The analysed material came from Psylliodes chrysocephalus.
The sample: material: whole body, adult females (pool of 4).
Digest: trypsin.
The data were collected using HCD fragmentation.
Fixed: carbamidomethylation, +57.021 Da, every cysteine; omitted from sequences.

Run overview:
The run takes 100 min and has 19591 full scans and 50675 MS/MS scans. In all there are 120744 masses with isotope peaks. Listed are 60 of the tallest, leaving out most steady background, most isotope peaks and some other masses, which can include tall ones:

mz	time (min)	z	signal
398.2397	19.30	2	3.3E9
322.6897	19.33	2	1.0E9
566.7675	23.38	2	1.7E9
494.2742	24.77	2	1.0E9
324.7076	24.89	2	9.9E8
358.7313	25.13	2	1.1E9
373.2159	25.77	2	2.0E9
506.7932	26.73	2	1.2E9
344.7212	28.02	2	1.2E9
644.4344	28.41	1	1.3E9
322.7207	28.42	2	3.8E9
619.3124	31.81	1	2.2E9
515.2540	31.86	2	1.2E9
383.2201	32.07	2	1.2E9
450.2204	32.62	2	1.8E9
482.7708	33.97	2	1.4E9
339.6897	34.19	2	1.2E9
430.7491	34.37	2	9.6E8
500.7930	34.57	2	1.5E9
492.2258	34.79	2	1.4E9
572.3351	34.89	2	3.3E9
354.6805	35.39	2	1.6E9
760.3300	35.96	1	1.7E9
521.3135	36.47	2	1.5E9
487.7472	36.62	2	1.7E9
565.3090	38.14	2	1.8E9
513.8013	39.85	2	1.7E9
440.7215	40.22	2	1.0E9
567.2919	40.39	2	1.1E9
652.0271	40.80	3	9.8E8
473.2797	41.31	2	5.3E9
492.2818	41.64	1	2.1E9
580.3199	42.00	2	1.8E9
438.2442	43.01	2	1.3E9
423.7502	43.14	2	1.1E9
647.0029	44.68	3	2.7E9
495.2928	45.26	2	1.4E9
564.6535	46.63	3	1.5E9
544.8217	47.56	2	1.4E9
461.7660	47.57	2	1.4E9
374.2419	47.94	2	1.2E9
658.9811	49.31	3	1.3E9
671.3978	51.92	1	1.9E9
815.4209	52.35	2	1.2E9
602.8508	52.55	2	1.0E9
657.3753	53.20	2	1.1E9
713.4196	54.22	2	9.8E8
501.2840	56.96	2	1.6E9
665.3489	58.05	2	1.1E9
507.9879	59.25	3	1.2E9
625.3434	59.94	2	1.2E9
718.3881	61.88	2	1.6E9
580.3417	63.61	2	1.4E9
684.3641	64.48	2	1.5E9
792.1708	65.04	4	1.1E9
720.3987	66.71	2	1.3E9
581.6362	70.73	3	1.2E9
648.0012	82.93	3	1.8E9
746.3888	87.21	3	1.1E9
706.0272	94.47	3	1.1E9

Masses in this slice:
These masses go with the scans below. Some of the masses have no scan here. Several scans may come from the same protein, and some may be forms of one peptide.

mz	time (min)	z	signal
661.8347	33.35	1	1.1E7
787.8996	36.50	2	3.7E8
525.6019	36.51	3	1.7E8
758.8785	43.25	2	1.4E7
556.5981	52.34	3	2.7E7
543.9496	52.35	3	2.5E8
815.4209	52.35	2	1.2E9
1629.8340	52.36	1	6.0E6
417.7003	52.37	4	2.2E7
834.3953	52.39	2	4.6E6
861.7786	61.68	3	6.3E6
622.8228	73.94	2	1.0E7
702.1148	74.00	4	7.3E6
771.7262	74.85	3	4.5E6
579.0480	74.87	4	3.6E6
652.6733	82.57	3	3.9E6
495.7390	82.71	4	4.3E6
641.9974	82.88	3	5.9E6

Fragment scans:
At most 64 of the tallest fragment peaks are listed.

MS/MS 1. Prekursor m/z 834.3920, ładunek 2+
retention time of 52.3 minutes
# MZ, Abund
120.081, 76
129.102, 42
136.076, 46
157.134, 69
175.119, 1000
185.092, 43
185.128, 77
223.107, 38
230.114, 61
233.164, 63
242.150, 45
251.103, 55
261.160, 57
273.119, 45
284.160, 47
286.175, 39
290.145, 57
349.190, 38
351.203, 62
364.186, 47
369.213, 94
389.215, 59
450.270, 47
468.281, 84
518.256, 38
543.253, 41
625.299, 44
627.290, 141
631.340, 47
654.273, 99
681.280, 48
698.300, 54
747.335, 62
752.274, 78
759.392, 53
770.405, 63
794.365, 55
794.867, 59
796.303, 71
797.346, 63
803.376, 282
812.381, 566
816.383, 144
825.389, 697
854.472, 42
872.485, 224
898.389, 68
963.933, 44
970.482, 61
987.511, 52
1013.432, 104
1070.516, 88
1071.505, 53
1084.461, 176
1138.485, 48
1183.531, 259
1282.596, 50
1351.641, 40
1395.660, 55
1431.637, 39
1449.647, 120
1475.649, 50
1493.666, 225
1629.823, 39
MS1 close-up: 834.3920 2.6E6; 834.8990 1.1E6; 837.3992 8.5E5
Plausible peptides:
#1 LATEVEDLQLEVDR, carrying a calcium ion in place of two protons (+37.947 Da) at an undetermined site: highly likely, 90%
Source protein: Myosin heavy chain, muscle (PSYICH_LOCUS1747, A0A9P0CBR1)
Fragment annotation:
175.12 y1
290.15 y2
389.22 y3
518.26 y4
631.34 y5
759.39 y6
872.49 y7
987.51 y8
627.29 y10^2+
185.13 b2
286.18 b3
681.28 b6
796.30 b7
1493.67 b13
273.12 y2-NH3
854.47 y7-H2O
970.48 y8-NH3
1475.65 b13-H2O
157.13 a2
825.39 p-H2O^2+
242.15 internal-LQ

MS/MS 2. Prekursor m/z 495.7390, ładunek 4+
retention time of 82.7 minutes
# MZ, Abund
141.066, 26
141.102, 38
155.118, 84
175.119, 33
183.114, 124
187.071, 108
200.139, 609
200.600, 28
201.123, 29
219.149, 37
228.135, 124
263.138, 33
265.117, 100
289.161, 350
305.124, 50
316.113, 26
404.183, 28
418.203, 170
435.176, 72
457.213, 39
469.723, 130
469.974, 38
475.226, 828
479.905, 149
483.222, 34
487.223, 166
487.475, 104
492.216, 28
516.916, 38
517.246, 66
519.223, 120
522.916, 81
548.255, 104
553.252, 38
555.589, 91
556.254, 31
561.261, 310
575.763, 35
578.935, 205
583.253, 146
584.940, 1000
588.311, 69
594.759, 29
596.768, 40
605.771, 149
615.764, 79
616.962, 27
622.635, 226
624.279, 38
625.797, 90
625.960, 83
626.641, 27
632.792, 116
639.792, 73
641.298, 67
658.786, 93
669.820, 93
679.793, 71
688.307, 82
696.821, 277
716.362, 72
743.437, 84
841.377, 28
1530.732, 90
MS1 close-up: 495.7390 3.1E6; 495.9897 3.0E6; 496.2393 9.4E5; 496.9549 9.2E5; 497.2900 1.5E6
Plausible peptides:
#1 NLADEVKDLLDQIGEGGR, carrying a calcium ion in place of two protons (+37.947 Da) at an undetermined site: highly likely, 90%
Source protein: Myosin heavy chain, muscle (PSYICH_LOCUS1747, A0A9P0CBR1)
Fragment annotation:
175.12 y1
289.16 y3
418.20 y4
475.23 y5
588.31 y6
716.36 y7
435.18 y8^2+
548.26 y10^2+
605.77 y11^2+
669.82 y12^2+
479.91 y13^3+
522.92 y14^3+
561.26 y15^3+
584.94 y16^3+
622.64 y17^3+
228.14 b2
632.79 b11^2+
696.82 b12^2+
200.60 y4-H2O^2+
457.21 y5-H2O
596.77 y11-H2O^2+
624.28 b11-NH3^2+
688.31 b12-NH3^2+
200.14 a2
187.07 internal-AD
316.11 internal-ADE

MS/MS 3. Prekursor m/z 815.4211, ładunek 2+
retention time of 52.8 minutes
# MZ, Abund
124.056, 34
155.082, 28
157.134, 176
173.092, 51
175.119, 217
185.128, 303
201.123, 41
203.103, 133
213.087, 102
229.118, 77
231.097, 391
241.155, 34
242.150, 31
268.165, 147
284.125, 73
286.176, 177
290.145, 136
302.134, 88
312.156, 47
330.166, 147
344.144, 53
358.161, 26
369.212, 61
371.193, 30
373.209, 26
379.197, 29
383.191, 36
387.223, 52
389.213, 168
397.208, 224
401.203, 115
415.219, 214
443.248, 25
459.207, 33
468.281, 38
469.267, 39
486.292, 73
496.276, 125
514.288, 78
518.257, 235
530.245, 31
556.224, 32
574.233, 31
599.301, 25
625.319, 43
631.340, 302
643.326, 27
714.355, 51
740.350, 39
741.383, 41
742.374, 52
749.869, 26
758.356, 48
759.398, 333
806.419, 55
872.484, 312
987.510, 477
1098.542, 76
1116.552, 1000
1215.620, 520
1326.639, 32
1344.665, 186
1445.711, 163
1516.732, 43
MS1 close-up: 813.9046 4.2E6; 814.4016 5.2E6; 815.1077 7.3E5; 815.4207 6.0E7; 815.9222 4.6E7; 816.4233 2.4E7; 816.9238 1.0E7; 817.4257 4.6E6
Compared with scan 1, the neutral mass is about 37.94 Da lighter. Recurring here: scan 1's y1, y2, y3, y4, y5, y6, y7 and y8. Moved by the same mass: scan 1's b6 to 643.33, b7 to 758.36.
Plausible peptides:
#1 LATEVEDLQLEVDR: almost certain, 99%
Source protein: Myosin heavy chain, muscle (PSYICH_LOCUS1747, A0A9P0CBR1)
Fragment annotation:
175.12 y1
290.15 y2
389.21 y3
518.26 y4
631.34 y5
759.40 y6
872.48 y7
987.51 y8
1116.55 y9
1215.62 y10
1344.67 y11
1445.71 y12
185.13 b2
286.18 b3
415.22 b4
514.29 b5
643.33 b6
758.36 b7
741.38 y6-H2O
742.37 y6-NH3
1098.54 y9-H2O
714.36 y12-H2O^2+
749.87 y13-H2O^2+
268.17 b3-H2O
397.21 b4-H2O
496.28 b5-H2O
625.32 b6-H2O
740.35 b7-H2O
157.13 a2
387.22 a4
486.29 a5
806.42 p-H2O^2+
155.08 internal-AT-H2O
173.09 internal-AT
201.12 internal-EV-CO
203.10 internal-TE-CO
213.09 internal-TE-H2O
229.12 internal-EV
231.10 internal-TE
242.15 internal-LQ
284.13 internal-ATE-H2O
302.13 internal-ATE
312.16 internal-TEV-H2O
330.17 internal-TEV
344.14 internal-VED
358.16 internal-EVE
371.19 internal-QLE
401.20 internal-ATEV
459.21 internal-TEVE

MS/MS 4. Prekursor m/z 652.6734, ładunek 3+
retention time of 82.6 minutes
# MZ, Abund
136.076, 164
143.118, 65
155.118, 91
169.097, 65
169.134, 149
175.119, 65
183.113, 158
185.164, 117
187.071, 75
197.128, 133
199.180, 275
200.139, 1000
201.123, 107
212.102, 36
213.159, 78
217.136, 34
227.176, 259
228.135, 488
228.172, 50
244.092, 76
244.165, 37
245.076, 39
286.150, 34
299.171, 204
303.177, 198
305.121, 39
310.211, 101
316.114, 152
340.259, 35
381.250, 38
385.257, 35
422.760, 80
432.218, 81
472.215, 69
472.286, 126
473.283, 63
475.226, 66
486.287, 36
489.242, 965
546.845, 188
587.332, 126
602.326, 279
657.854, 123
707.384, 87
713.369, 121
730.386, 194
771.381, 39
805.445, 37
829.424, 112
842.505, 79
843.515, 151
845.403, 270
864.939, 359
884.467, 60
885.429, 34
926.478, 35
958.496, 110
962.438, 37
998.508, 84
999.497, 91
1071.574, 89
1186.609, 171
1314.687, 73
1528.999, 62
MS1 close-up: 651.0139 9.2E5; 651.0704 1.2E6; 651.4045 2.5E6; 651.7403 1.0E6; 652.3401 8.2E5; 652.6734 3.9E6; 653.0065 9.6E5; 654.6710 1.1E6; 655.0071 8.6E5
Plausible peptides:
#1 NLADEVKDLLDQIGEGGR[Methyl]: about even, 40%
#2 NLADEVKDLLDQIGE[Methyl]GGR: less likely, 15%
Source protein: Myosin heavy chain, muscle (PSYICH_LOCUS1747, A0A9P0CBR1), if the peptide is right
Fragment annotation (best match):
303.18 y3
432.22 y4
489.24 y5
602.33 y6
730.39 y7
845.40 y8
958.50 y9
1071.57 y10
1186.61 y11
1314.69 y12
657.85 y12^2+
707.38 y13^2+
829.42 y15^2+
864.94 y16^2+
228.14 b2
299.17 b3
885.43 b8
998.51 b9
286.15 y3-NH3
472.22 y5-NH3
200.14 a2
187.07 internal-AD
199.18 internal-LL-CO
227.18 internal-LL
228.17 internal-VK
244.09 internal-DQ
245.08 internal-DE
316.11 internal-ADE

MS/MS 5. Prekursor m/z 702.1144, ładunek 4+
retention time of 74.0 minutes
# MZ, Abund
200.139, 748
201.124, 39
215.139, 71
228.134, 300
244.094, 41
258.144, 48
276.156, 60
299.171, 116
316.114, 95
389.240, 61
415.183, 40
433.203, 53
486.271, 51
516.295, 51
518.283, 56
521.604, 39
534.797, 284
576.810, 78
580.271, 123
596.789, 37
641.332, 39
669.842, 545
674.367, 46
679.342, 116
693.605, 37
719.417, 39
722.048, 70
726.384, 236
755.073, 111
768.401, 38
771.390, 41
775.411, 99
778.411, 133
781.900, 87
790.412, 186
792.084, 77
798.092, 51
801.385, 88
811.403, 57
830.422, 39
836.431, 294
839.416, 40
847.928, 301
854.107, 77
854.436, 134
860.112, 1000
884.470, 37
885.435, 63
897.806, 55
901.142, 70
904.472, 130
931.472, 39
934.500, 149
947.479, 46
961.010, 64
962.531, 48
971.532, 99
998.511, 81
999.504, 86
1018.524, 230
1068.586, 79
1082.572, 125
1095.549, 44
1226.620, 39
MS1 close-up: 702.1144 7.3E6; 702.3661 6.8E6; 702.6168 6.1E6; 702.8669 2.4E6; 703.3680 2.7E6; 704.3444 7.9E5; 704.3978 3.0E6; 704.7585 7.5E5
Relative to scan 2, this peptide measures about 825.50 Da heavier. The peaks in common include scan 2's b2. Moved by the same mass, divided by the ion's charge: scan 2's y8^2+ to 847.93 (y15^2+ here), y10^2+ to 961.01 (y17^2+ here), y11^2+ to 1018.52 (y18^2+ here), y12^2+ to 1082.57 (y19^2+ here), y13^3+ to 755.07 (y20^3+ here).
Plausible peptides:
#1 NLADEVKDLLDQIGEGGRNIHEIEK: almost certain, 99%
Source protein: Myosin heavy chain, muscle (PSYICH_LOCUS1747, A0A9P0CBR1)
Fragment annotation:
276.16 y2
389.24 y3
518.28 y4
576.81 y10^2+
641.33 y11^2+
669.84 y12^2+
726.38 y13^2+
790.41 y14^2+
847.93 y15^2+
904.47 y16^2+
961.01 y17^2+
1018.52 y18^2+
1082.57 y19^2+
722.05 y19^3+
755.07 y20^3+
798.09 y21^3+
836.43 y22^3+
860.11 y23^3+
897.81 y24^3+
228.13 b2
299.17 b3
885.44 b8
998.51 b9
1226.62 b11
258.14 y2-H2O
781.90 y14-NH3^2+
839.42 y15-NH3^2+
200.14 a2
244.09 internal-DQ
316.11 internal-ADE
415.18 internal-ADEV

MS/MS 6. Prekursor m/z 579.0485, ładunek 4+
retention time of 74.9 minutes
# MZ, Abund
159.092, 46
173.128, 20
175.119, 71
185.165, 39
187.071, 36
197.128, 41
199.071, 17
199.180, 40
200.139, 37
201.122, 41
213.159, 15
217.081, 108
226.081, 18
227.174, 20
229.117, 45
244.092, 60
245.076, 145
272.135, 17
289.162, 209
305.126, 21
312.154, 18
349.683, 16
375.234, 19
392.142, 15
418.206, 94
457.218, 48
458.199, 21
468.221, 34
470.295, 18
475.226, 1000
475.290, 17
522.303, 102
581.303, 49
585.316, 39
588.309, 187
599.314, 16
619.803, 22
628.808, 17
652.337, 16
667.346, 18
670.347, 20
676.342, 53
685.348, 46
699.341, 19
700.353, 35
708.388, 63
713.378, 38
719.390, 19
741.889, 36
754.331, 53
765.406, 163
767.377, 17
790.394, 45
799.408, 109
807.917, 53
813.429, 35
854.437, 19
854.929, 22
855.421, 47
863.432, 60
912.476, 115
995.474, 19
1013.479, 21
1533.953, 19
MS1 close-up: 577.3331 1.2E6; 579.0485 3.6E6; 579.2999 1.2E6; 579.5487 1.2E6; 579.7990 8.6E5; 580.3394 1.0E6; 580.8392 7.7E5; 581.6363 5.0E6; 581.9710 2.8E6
Against scan 2, the neutral mass is about 333.24 Da heavier. Shared peaks include that scan's y1, y3, y4, y5 and y6. Moved by the same mass, divided by the ion's charge: scan 2's b11^2+ to 799.41 (b14^2+ here), b12^2+ to 863.43 (b15^2+ here).
Plausible peptides:
#1 ENKNLADEVKDLLDQIGEGGR: almost certain, 99%
Source protein: Myosin heavy chain, muscle (PSYICH_LOCUS1747, A0A9P0CBR1)
Fragment annotation:
175.12 y1
289.16 y3
418.21 y4
475.23 y5
588.31 y6
244.09 b2
599.31 b5
670.35 b6
1013.48 b9
628.81 b11^2+
685.35 b12^2+
741.89 b13^2+
799.41 b14^2+
863.43 b15^2+
272.14 y3-NH3
457.22 y5-H2O
458.20 y5-NH3
699.34 y7-NH3
349.68 y7-H2O^2+
226.08 b2-H2O
468.22 b4-H2O
581.30 b5-H2O
652.34 b6-H2O
767.38 b7-H2O
995.47 b9-H2O
619.80 b11-H2O^2+
676.34 b12-H2O^2+
790.39 b14-H2O^2+
854.44 b15-H2O^2+
854.93 b15-NH3^2+
187.07 internal-AD
199.18 internal-LL-CO
201.12 internal-EV-CO
217.08 internal-DE-CO
227.17 internal-LL
229.12 internal-EV
245.08 internal-DE
470.30 internal-KDLL

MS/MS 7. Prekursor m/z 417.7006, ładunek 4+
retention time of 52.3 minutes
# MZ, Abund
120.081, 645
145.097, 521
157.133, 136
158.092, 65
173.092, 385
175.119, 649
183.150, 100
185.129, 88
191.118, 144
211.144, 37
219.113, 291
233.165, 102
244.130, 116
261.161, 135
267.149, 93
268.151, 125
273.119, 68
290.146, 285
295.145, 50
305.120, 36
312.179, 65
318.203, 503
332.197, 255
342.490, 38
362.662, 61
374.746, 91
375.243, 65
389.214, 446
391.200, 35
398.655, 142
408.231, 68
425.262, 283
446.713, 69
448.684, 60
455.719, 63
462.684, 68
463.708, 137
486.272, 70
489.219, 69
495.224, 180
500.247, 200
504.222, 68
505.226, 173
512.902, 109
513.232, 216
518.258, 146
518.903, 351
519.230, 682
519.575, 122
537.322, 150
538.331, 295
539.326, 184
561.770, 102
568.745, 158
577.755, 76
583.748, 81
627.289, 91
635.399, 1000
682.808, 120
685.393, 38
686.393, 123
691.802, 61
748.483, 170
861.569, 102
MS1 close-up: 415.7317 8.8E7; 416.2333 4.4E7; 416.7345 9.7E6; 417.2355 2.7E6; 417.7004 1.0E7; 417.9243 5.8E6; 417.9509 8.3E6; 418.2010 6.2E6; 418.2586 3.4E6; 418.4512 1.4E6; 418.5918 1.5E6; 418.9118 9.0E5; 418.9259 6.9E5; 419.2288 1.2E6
Same neutral mass as scan 1, at another charge and at about the same time. A modification may sit on another residue here, which would move the fragments between the two sites. Recurring here: that scan's b2, y1, y2, y3, y4 and y10^2+.
Plausible peptides:
#1 LATEVEDLQLEVDR with a calcium ion in place of two protons (+37.947 Da); the site is not settled: highly likely, 90%
Source protein: Myosin heavy chain, muscle (PSYICH_LOCUS1747, A0A9P0CBR1)
Fragment annotation:
175.12 y1
290.15 y2
389.21 y3
518.26 y4
513.23 y8^2+
577.76 y9^2+
627.29 y10^2+
185.13 b2
158.09 y1-NH3
273.12 y2-NH3
500.25 y4-H2O
504.22 y8-H2O^2+
568.75 y9-H2O^2+
682.81 y11-H2O^2+
157.13 a2

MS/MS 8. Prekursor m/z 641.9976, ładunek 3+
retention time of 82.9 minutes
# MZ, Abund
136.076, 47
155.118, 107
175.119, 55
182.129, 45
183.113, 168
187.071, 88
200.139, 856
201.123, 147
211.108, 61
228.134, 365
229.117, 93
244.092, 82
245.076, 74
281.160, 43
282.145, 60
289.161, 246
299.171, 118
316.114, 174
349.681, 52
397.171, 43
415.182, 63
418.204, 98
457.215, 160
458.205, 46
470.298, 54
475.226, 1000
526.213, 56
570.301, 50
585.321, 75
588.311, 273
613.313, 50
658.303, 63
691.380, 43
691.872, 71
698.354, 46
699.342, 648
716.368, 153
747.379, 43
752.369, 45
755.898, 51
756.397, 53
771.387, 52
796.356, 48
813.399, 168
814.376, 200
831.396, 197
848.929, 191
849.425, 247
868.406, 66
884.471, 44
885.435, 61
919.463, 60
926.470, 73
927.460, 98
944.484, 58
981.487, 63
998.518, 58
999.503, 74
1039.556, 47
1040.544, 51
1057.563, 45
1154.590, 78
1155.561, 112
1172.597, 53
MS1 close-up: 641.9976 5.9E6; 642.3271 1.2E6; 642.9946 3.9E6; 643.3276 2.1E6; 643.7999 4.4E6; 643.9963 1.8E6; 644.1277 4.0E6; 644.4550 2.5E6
Against scan 2, this peptide measures about 55.96 Da lighter. Shared peaks include scan 2's b2, y1, y3, y4, y5, y6 and y7.
Plausible peptides:
#1 NLADEVKDLLD[Dehydrated]QIGEGGR: about even, 60%
Source protein: Myosin heavy chain, muscle (PSYICH_LOCUS1747, A0A9P0CBR1), if the peptide is right
Fragment annotation:
175.12 y1
289.16 y3
418.20 y4
475.23 y5
588.31 y6
716.37 y7
926.47 y9
1039.56 y10
1154.59 y11
691.38 y13^2+
755.90 y14^2+
848.93 y16^2+
228.13 b2
299.17 b3
885.44 b8
998.52 b9
457.22 y5-H2O
458.21 y5-NH3
570.30 y6-H2O
698.35 y7-H2O
699.34 y7-NH3
349.68 y7-H2O^2+
796.36 y8-NH3
747.38 y14-NH3^2+
211.11 b2-NH3
281.16 b3-H2O
282.15 b3-NH3
397.17 b4-NH3
526.21 b5-NH3
868.41 b8-NH3
981.49 b9-NH3
200.14 a2
187.07 internal-AD
201.12 internal-EV-CO
229.12 internal-EV
244.09 internal-GEG
245.08 internal-DE
316.11 internal-ADE
415.18 internal-ADEV
470.30 internal-KDLL
756.40 y14^2+ isotope
849.43 y16^2+ isotope

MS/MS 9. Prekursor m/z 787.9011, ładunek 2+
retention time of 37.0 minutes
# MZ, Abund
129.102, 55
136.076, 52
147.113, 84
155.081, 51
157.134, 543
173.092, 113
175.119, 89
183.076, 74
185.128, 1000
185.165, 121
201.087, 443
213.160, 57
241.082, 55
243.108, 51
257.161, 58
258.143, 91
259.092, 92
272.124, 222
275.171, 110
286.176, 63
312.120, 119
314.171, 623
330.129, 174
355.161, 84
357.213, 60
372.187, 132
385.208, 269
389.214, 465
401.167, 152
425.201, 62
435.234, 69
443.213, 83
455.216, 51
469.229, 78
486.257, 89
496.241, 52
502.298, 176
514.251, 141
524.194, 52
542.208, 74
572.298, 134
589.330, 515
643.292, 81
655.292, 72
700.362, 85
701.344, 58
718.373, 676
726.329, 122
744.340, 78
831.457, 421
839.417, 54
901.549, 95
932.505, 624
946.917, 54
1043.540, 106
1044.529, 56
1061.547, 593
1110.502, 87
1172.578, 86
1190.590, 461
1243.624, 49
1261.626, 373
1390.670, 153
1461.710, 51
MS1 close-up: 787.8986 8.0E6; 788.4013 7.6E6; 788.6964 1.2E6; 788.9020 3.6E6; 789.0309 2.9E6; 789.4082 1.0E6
Plausible peptides:
#1 LAEAEETIESLNQK: almost certain, 99%
Source protein: Myosin heavy chain, muscle (PSYICH_LOCUS1747, A0A9P0CBR1)
Fragment annotation:
147.11 y1
275.17 y2
389.21 y3
502.30 y4
589.33 y5
718.37 y6
831.46 y7
932.51 y8
1061.55 y9
1190.59 y10
1261.63 y11
1390.67 y12
1461.71 y13
185.13 b2
314.17 b3
385.21 b4
514.25 b5
643.29 b6
744.34 b7
129.10 y1-H2O
257.16 y2-H2O
258.14 y2-NH3
372.19 y3-NH3
572.30 y5-NH3
700.36 y6-H2O
701.34 y6-NH3
1043.54 y9-H2O
1044.53 y9-NH3
1172.58 y10-H2O
1243.62 y11-H2O
496.24 b5-H2O
726.33 b7-H2O
839.42 b8-H2O
157.13 a2
286.18 a3
357.21 a4
486.26 a5
173.09 internal-AE-CO
183.08 internal-AE-H2O
201.09 internal-AE
241.08 internal-EE-H2O
243.11 internal-NQ
259.09 internal-EE
272.12 internal-AEA
312.12 internal-EAE-H2O
330.13 internal-EAE
401.17 internal-AEAE

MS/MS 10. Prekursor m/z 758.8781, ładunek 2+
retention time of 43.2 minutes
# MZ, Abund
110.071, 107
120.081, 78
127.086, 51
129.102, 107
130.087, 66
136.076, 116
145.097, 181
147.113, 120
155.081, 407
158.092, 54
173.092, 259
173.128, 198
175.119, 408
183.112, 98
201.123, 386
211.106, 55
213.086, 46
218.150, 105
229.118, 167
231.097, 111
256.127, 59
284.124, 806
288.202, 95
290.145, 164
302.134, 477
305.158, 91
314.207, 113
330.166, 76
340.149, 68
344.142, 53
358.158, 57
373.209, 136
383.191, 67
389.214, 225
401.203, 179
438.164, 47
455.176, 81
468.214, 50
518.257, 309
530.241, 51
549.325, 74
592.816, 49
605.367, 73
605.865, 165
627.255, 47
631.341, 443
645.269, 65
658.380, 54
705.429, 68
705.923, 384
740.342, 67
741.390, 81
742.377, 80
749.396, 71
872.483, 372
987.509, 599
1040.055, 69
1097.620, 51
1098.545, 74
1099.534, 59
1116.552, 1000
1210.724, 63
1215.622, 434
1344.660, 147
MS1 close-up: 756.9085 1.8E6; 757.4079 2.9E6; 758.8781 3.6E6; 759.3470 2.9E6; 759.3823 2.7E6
Relative to scan 3, this peptide measures about 113.09 Da lighter. Recurring here: scan 3's y3, y4, y5, y7, y8, y9, y10 and y11. Shifted by that mass: that scan's b3 to 173.09 (b2 here), b4 to 302.13 (b3 here), b5 to 401.20 (b4 here), b6 to 530.24 (b5 here), b7 to 645.27 (b6 here).
Plausible peptides:
#1 ATEVEDLQLEVDR: almost certain, 99%
Source protein: Myosin heavy chain, muscle (PSYICH_LOCUS1747, A0A9P0CBR1)
Fragment annotation:
175.12 y1
290.15 y2
389.21 y3
518.26 y4
631.34 y5
872.48 y7
987.51 y8
1116.55 y9
1215.62 y10
1344.66 y11
173.09 b2
302.13 b3
401.20 b4
530.24 b5
645.27 b6
158.09 y1-NH3
741.39 y6-H2O
742.38 y6-NH3
1098.55 y9-H2O
1099.53 y9-NH3
155.08 b2-H2O
284.12 b3-H2O
383.19 b4-H2O
627.26 b6-H2O
740.34 b7-H2O
145.10 a2
373.21 a4
201.12 internal-EV-CO
211.11 internal-EV-H2O
213.09 internal-TE-H2O
229.12 internal-EV
231.10 internal-TE
330.17 internal-TEV
340.15 internal-EVE-H2O
344.14 internal-VED
358.16 internal-EVE

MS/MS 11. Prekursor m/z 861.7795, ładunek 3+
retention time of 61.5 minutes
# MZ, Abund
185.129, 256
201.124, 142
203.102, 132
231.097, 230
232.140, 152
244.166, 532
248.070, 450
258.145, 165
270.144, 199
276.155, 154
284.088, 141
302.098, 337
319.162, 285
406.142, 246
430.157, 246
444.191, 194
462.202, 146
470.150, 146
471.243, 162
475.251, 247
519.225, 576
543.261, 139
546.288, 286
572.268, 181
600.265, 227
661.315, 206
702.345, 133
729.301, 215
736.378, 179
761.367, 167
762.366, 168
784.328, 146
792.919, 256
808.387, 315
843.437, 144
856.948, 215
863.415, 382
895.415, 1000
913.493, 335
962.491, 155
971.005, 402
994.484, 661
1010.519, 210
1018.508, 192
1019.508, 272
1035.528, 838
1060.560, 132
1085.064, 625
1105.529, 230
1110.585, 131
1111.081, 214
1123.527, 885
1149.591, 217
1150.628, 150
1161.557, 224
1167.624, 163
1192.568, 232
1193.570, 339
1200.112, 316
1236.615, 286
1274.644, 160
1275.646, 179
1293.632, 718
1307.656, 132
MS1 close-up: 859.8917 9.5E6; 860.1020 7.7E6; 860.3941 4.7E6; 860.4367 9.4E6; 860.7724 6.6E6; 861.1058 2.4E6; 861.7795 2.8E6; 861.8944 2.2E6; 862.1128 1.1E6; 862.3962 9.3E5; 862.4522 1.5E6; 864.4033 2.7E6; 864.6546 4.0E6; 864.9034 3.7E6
Relative to scan 7, this peptide measures about 915.54 Da heavier. Shared peaks include that scan's b2. Moved by the same mass, divided by the ion's charge: that scan's y8^2+ to 971.01 (y18^2+ here), y9^2+ to 1035.53 (y19^2+ here), y10^2+ to 1085.06 (y20^2+ here).
Plausible peptides:
#1 LATEVEDLQLEVDRANAIANAAEK: highly likely, 90%
Source protein: Myosin heavy chain, muscle (PSYICH_LOCUS1747, A0A9P0CBR1)
Fragment annotation:
276.16 y2
736.38 y14^2+
792.92 y15^2+
856.95 y16^2+
913.49 y17^2+
971.01 y18^2+
1035.53 y19^2+
1085.06 y20^2+
1149.59 y21^2+
1200.11 y22^2+
185.13 b2
258.15 y2-H2O
962.49 y18-NH3^2+

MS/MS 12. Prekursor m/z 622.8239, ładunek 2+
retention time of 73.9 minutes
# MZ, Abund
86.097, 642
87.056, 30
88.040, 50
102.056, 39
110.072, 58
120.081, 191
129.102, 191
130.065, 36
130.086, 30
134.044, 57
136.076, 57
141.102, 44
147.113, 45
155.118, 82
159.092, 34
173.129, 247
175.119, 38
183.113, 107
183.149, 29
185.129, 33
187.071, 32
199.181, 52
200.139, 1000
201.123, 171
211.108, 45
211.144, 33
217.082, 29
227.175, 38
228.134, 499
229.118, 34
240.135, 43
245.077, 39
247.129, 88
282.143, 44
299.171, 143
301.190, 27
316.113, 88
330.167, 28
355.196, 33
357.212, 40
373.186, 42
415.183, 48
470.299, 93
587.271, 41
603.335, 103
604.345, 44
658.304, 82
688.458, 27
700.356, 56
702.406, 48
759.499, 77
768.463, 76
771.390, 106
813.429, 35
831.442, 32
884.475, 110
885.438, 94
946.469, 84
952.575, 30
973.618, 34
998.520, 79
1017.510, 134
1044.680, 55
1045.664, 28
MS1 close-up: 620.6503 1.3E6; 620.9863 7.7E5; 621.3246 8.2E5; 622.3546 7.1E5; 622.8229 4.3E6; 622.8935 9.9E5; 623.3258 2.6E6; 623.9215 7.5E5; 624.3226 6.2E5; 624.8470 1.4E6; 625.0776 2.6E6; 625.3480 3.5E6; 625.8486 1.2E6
Compared with scan 5, the neutral mass is about 1560.80 Da lighter. Shared peaks include that scan's b2, b3, b8 and b9.
Plausible peptides:
#1 NLADEVKDLLD: almost certain, 99%
Source protein: Myosin heavy chain, muscle (PSYICH_LOCUS1747, A0A9P0CBR1)
Fragment annotation:
134.04 y1
247.13 y2
603.34 y5
702.41 y6
831.44 y7
946.47 y8
1017.51 y9
228.13 b2
299.17 b3
885.44 b8
998.52 b9
229.12 y2-H2O
813.43 y7-H2O
211.11 b2-NH3
282.14 b3-NH3
87.06 a1
200.14 a2
185.13 internal-LA
187.07 internal-AD
199.18 internal-LL-CO
217.08 internal-DE-CO
227.18 internal-LL
245.08 internal-DE
316.11 internal-ADE
357.21 internal-EVK
415.18 internal-ADEV
470.30 internal-KDLL
86.10 imm. L/I
88.04 imm. D
102.06 imm. E

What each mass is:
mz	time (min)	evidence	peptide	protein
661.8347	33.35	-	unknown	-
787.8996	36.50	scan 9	LAEAEETIESLNQK	Myosin heavy chain, muscle (A0A9P0CBR1)
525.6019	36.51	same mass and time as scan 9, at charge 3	LAEAEETIESLNQK	Myosin heavy chain, muscle (A0A9P0CBR1)
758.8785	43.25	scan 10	ATEVEDLQLEVDR	Myosin heavy chain, muscle (A0A9P0CBR1)
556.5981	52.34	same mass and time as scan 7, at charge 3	LATEVEDLQLEVDR with a calcium ion in place of two protons (+37.947 Da) (unlocalised)	Myosin heavy chain, muscle (A0A9P0CBR1)
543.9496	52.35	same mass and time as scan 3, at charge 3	LATEVEDLQLEVDR	Myosin heavy chain, muscle (A0A9P0CBR1)
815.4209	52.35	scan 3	LATEVEDLQLEVDR	Myosin heavy chain, muscle (A0A9P0CBR1)
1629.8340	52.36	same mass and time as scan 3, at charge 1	LATEVEDLQLEVDR	Myosin heavy chain, muscle (A0A9P0CBR1)
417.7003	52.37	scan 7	LATEVEDLQLEVDR + a calcium ion in place of two protons (+37.947 Da) (site open)	Myosin heavy chain, muscle (A0A9P0CBR1)
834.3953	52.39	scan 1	LATEVEDLQLEVDR with a calcium ion in place of two protons (+37.947 Da); the site is not settled	Myosin heavy chain, muscle (A0A9P0CBR1)
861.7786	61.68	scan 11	LATEVEDLQLEVDRANAIANAAEK	Myosin heavy chain, muscle (A0A9P0CBR1)
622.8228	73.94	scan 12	NLADEVKDLLD	Myosin heavy chain, muscle (A0A9P0CBR1)
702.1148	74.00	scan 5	NLADEVKDLLDQIGEGGRNIHEIEK	Myosin heavy chain, muscle (A0A9P0CBR1)
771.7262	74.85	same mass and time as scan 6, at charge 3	ENKNLADEVKDLLDQIGEGGR	Myosin heavy chain, muscle (A0A9P0CBR1)
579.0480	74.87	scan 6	ENKNLADEVKDLLDQIGEGGR	Myosin heavy chain, muscle (A0A9P0CBR1)
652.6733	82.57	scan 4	NLADEVKDLLDQIGEGGR[Methyl] (only a guess)	Myosin heavy chain, muscle (A0A9P0CBR1), if the peptide is right
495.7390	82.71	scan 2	NLADEVKDLLDQIGEGGR with a calcium ion in place of two protons (+37.947 Da); the site is not settled	Myosin heavy chain, muscle (A0A9P0CBR1)
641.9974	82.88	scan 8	NLADEVKDLLD[Dehydrated]QIGEGGR (uncertain)	Myosin heavy chain, muscle (A0A9P0CBR1), if the peptide is right

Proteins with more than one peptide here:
- Scans 1, 2, 3, 5, 6, 7, 9, 10, 11 and 12: 8 peptides of Myosin heavy chain, muscle (PSYICH_LOCUS1747, A0A9P0CBR1). These scans cover residues 1394-1407, 1418-1441 and 1498-1525 of its 1962 residues. Scans 4 and 8 may belong here too.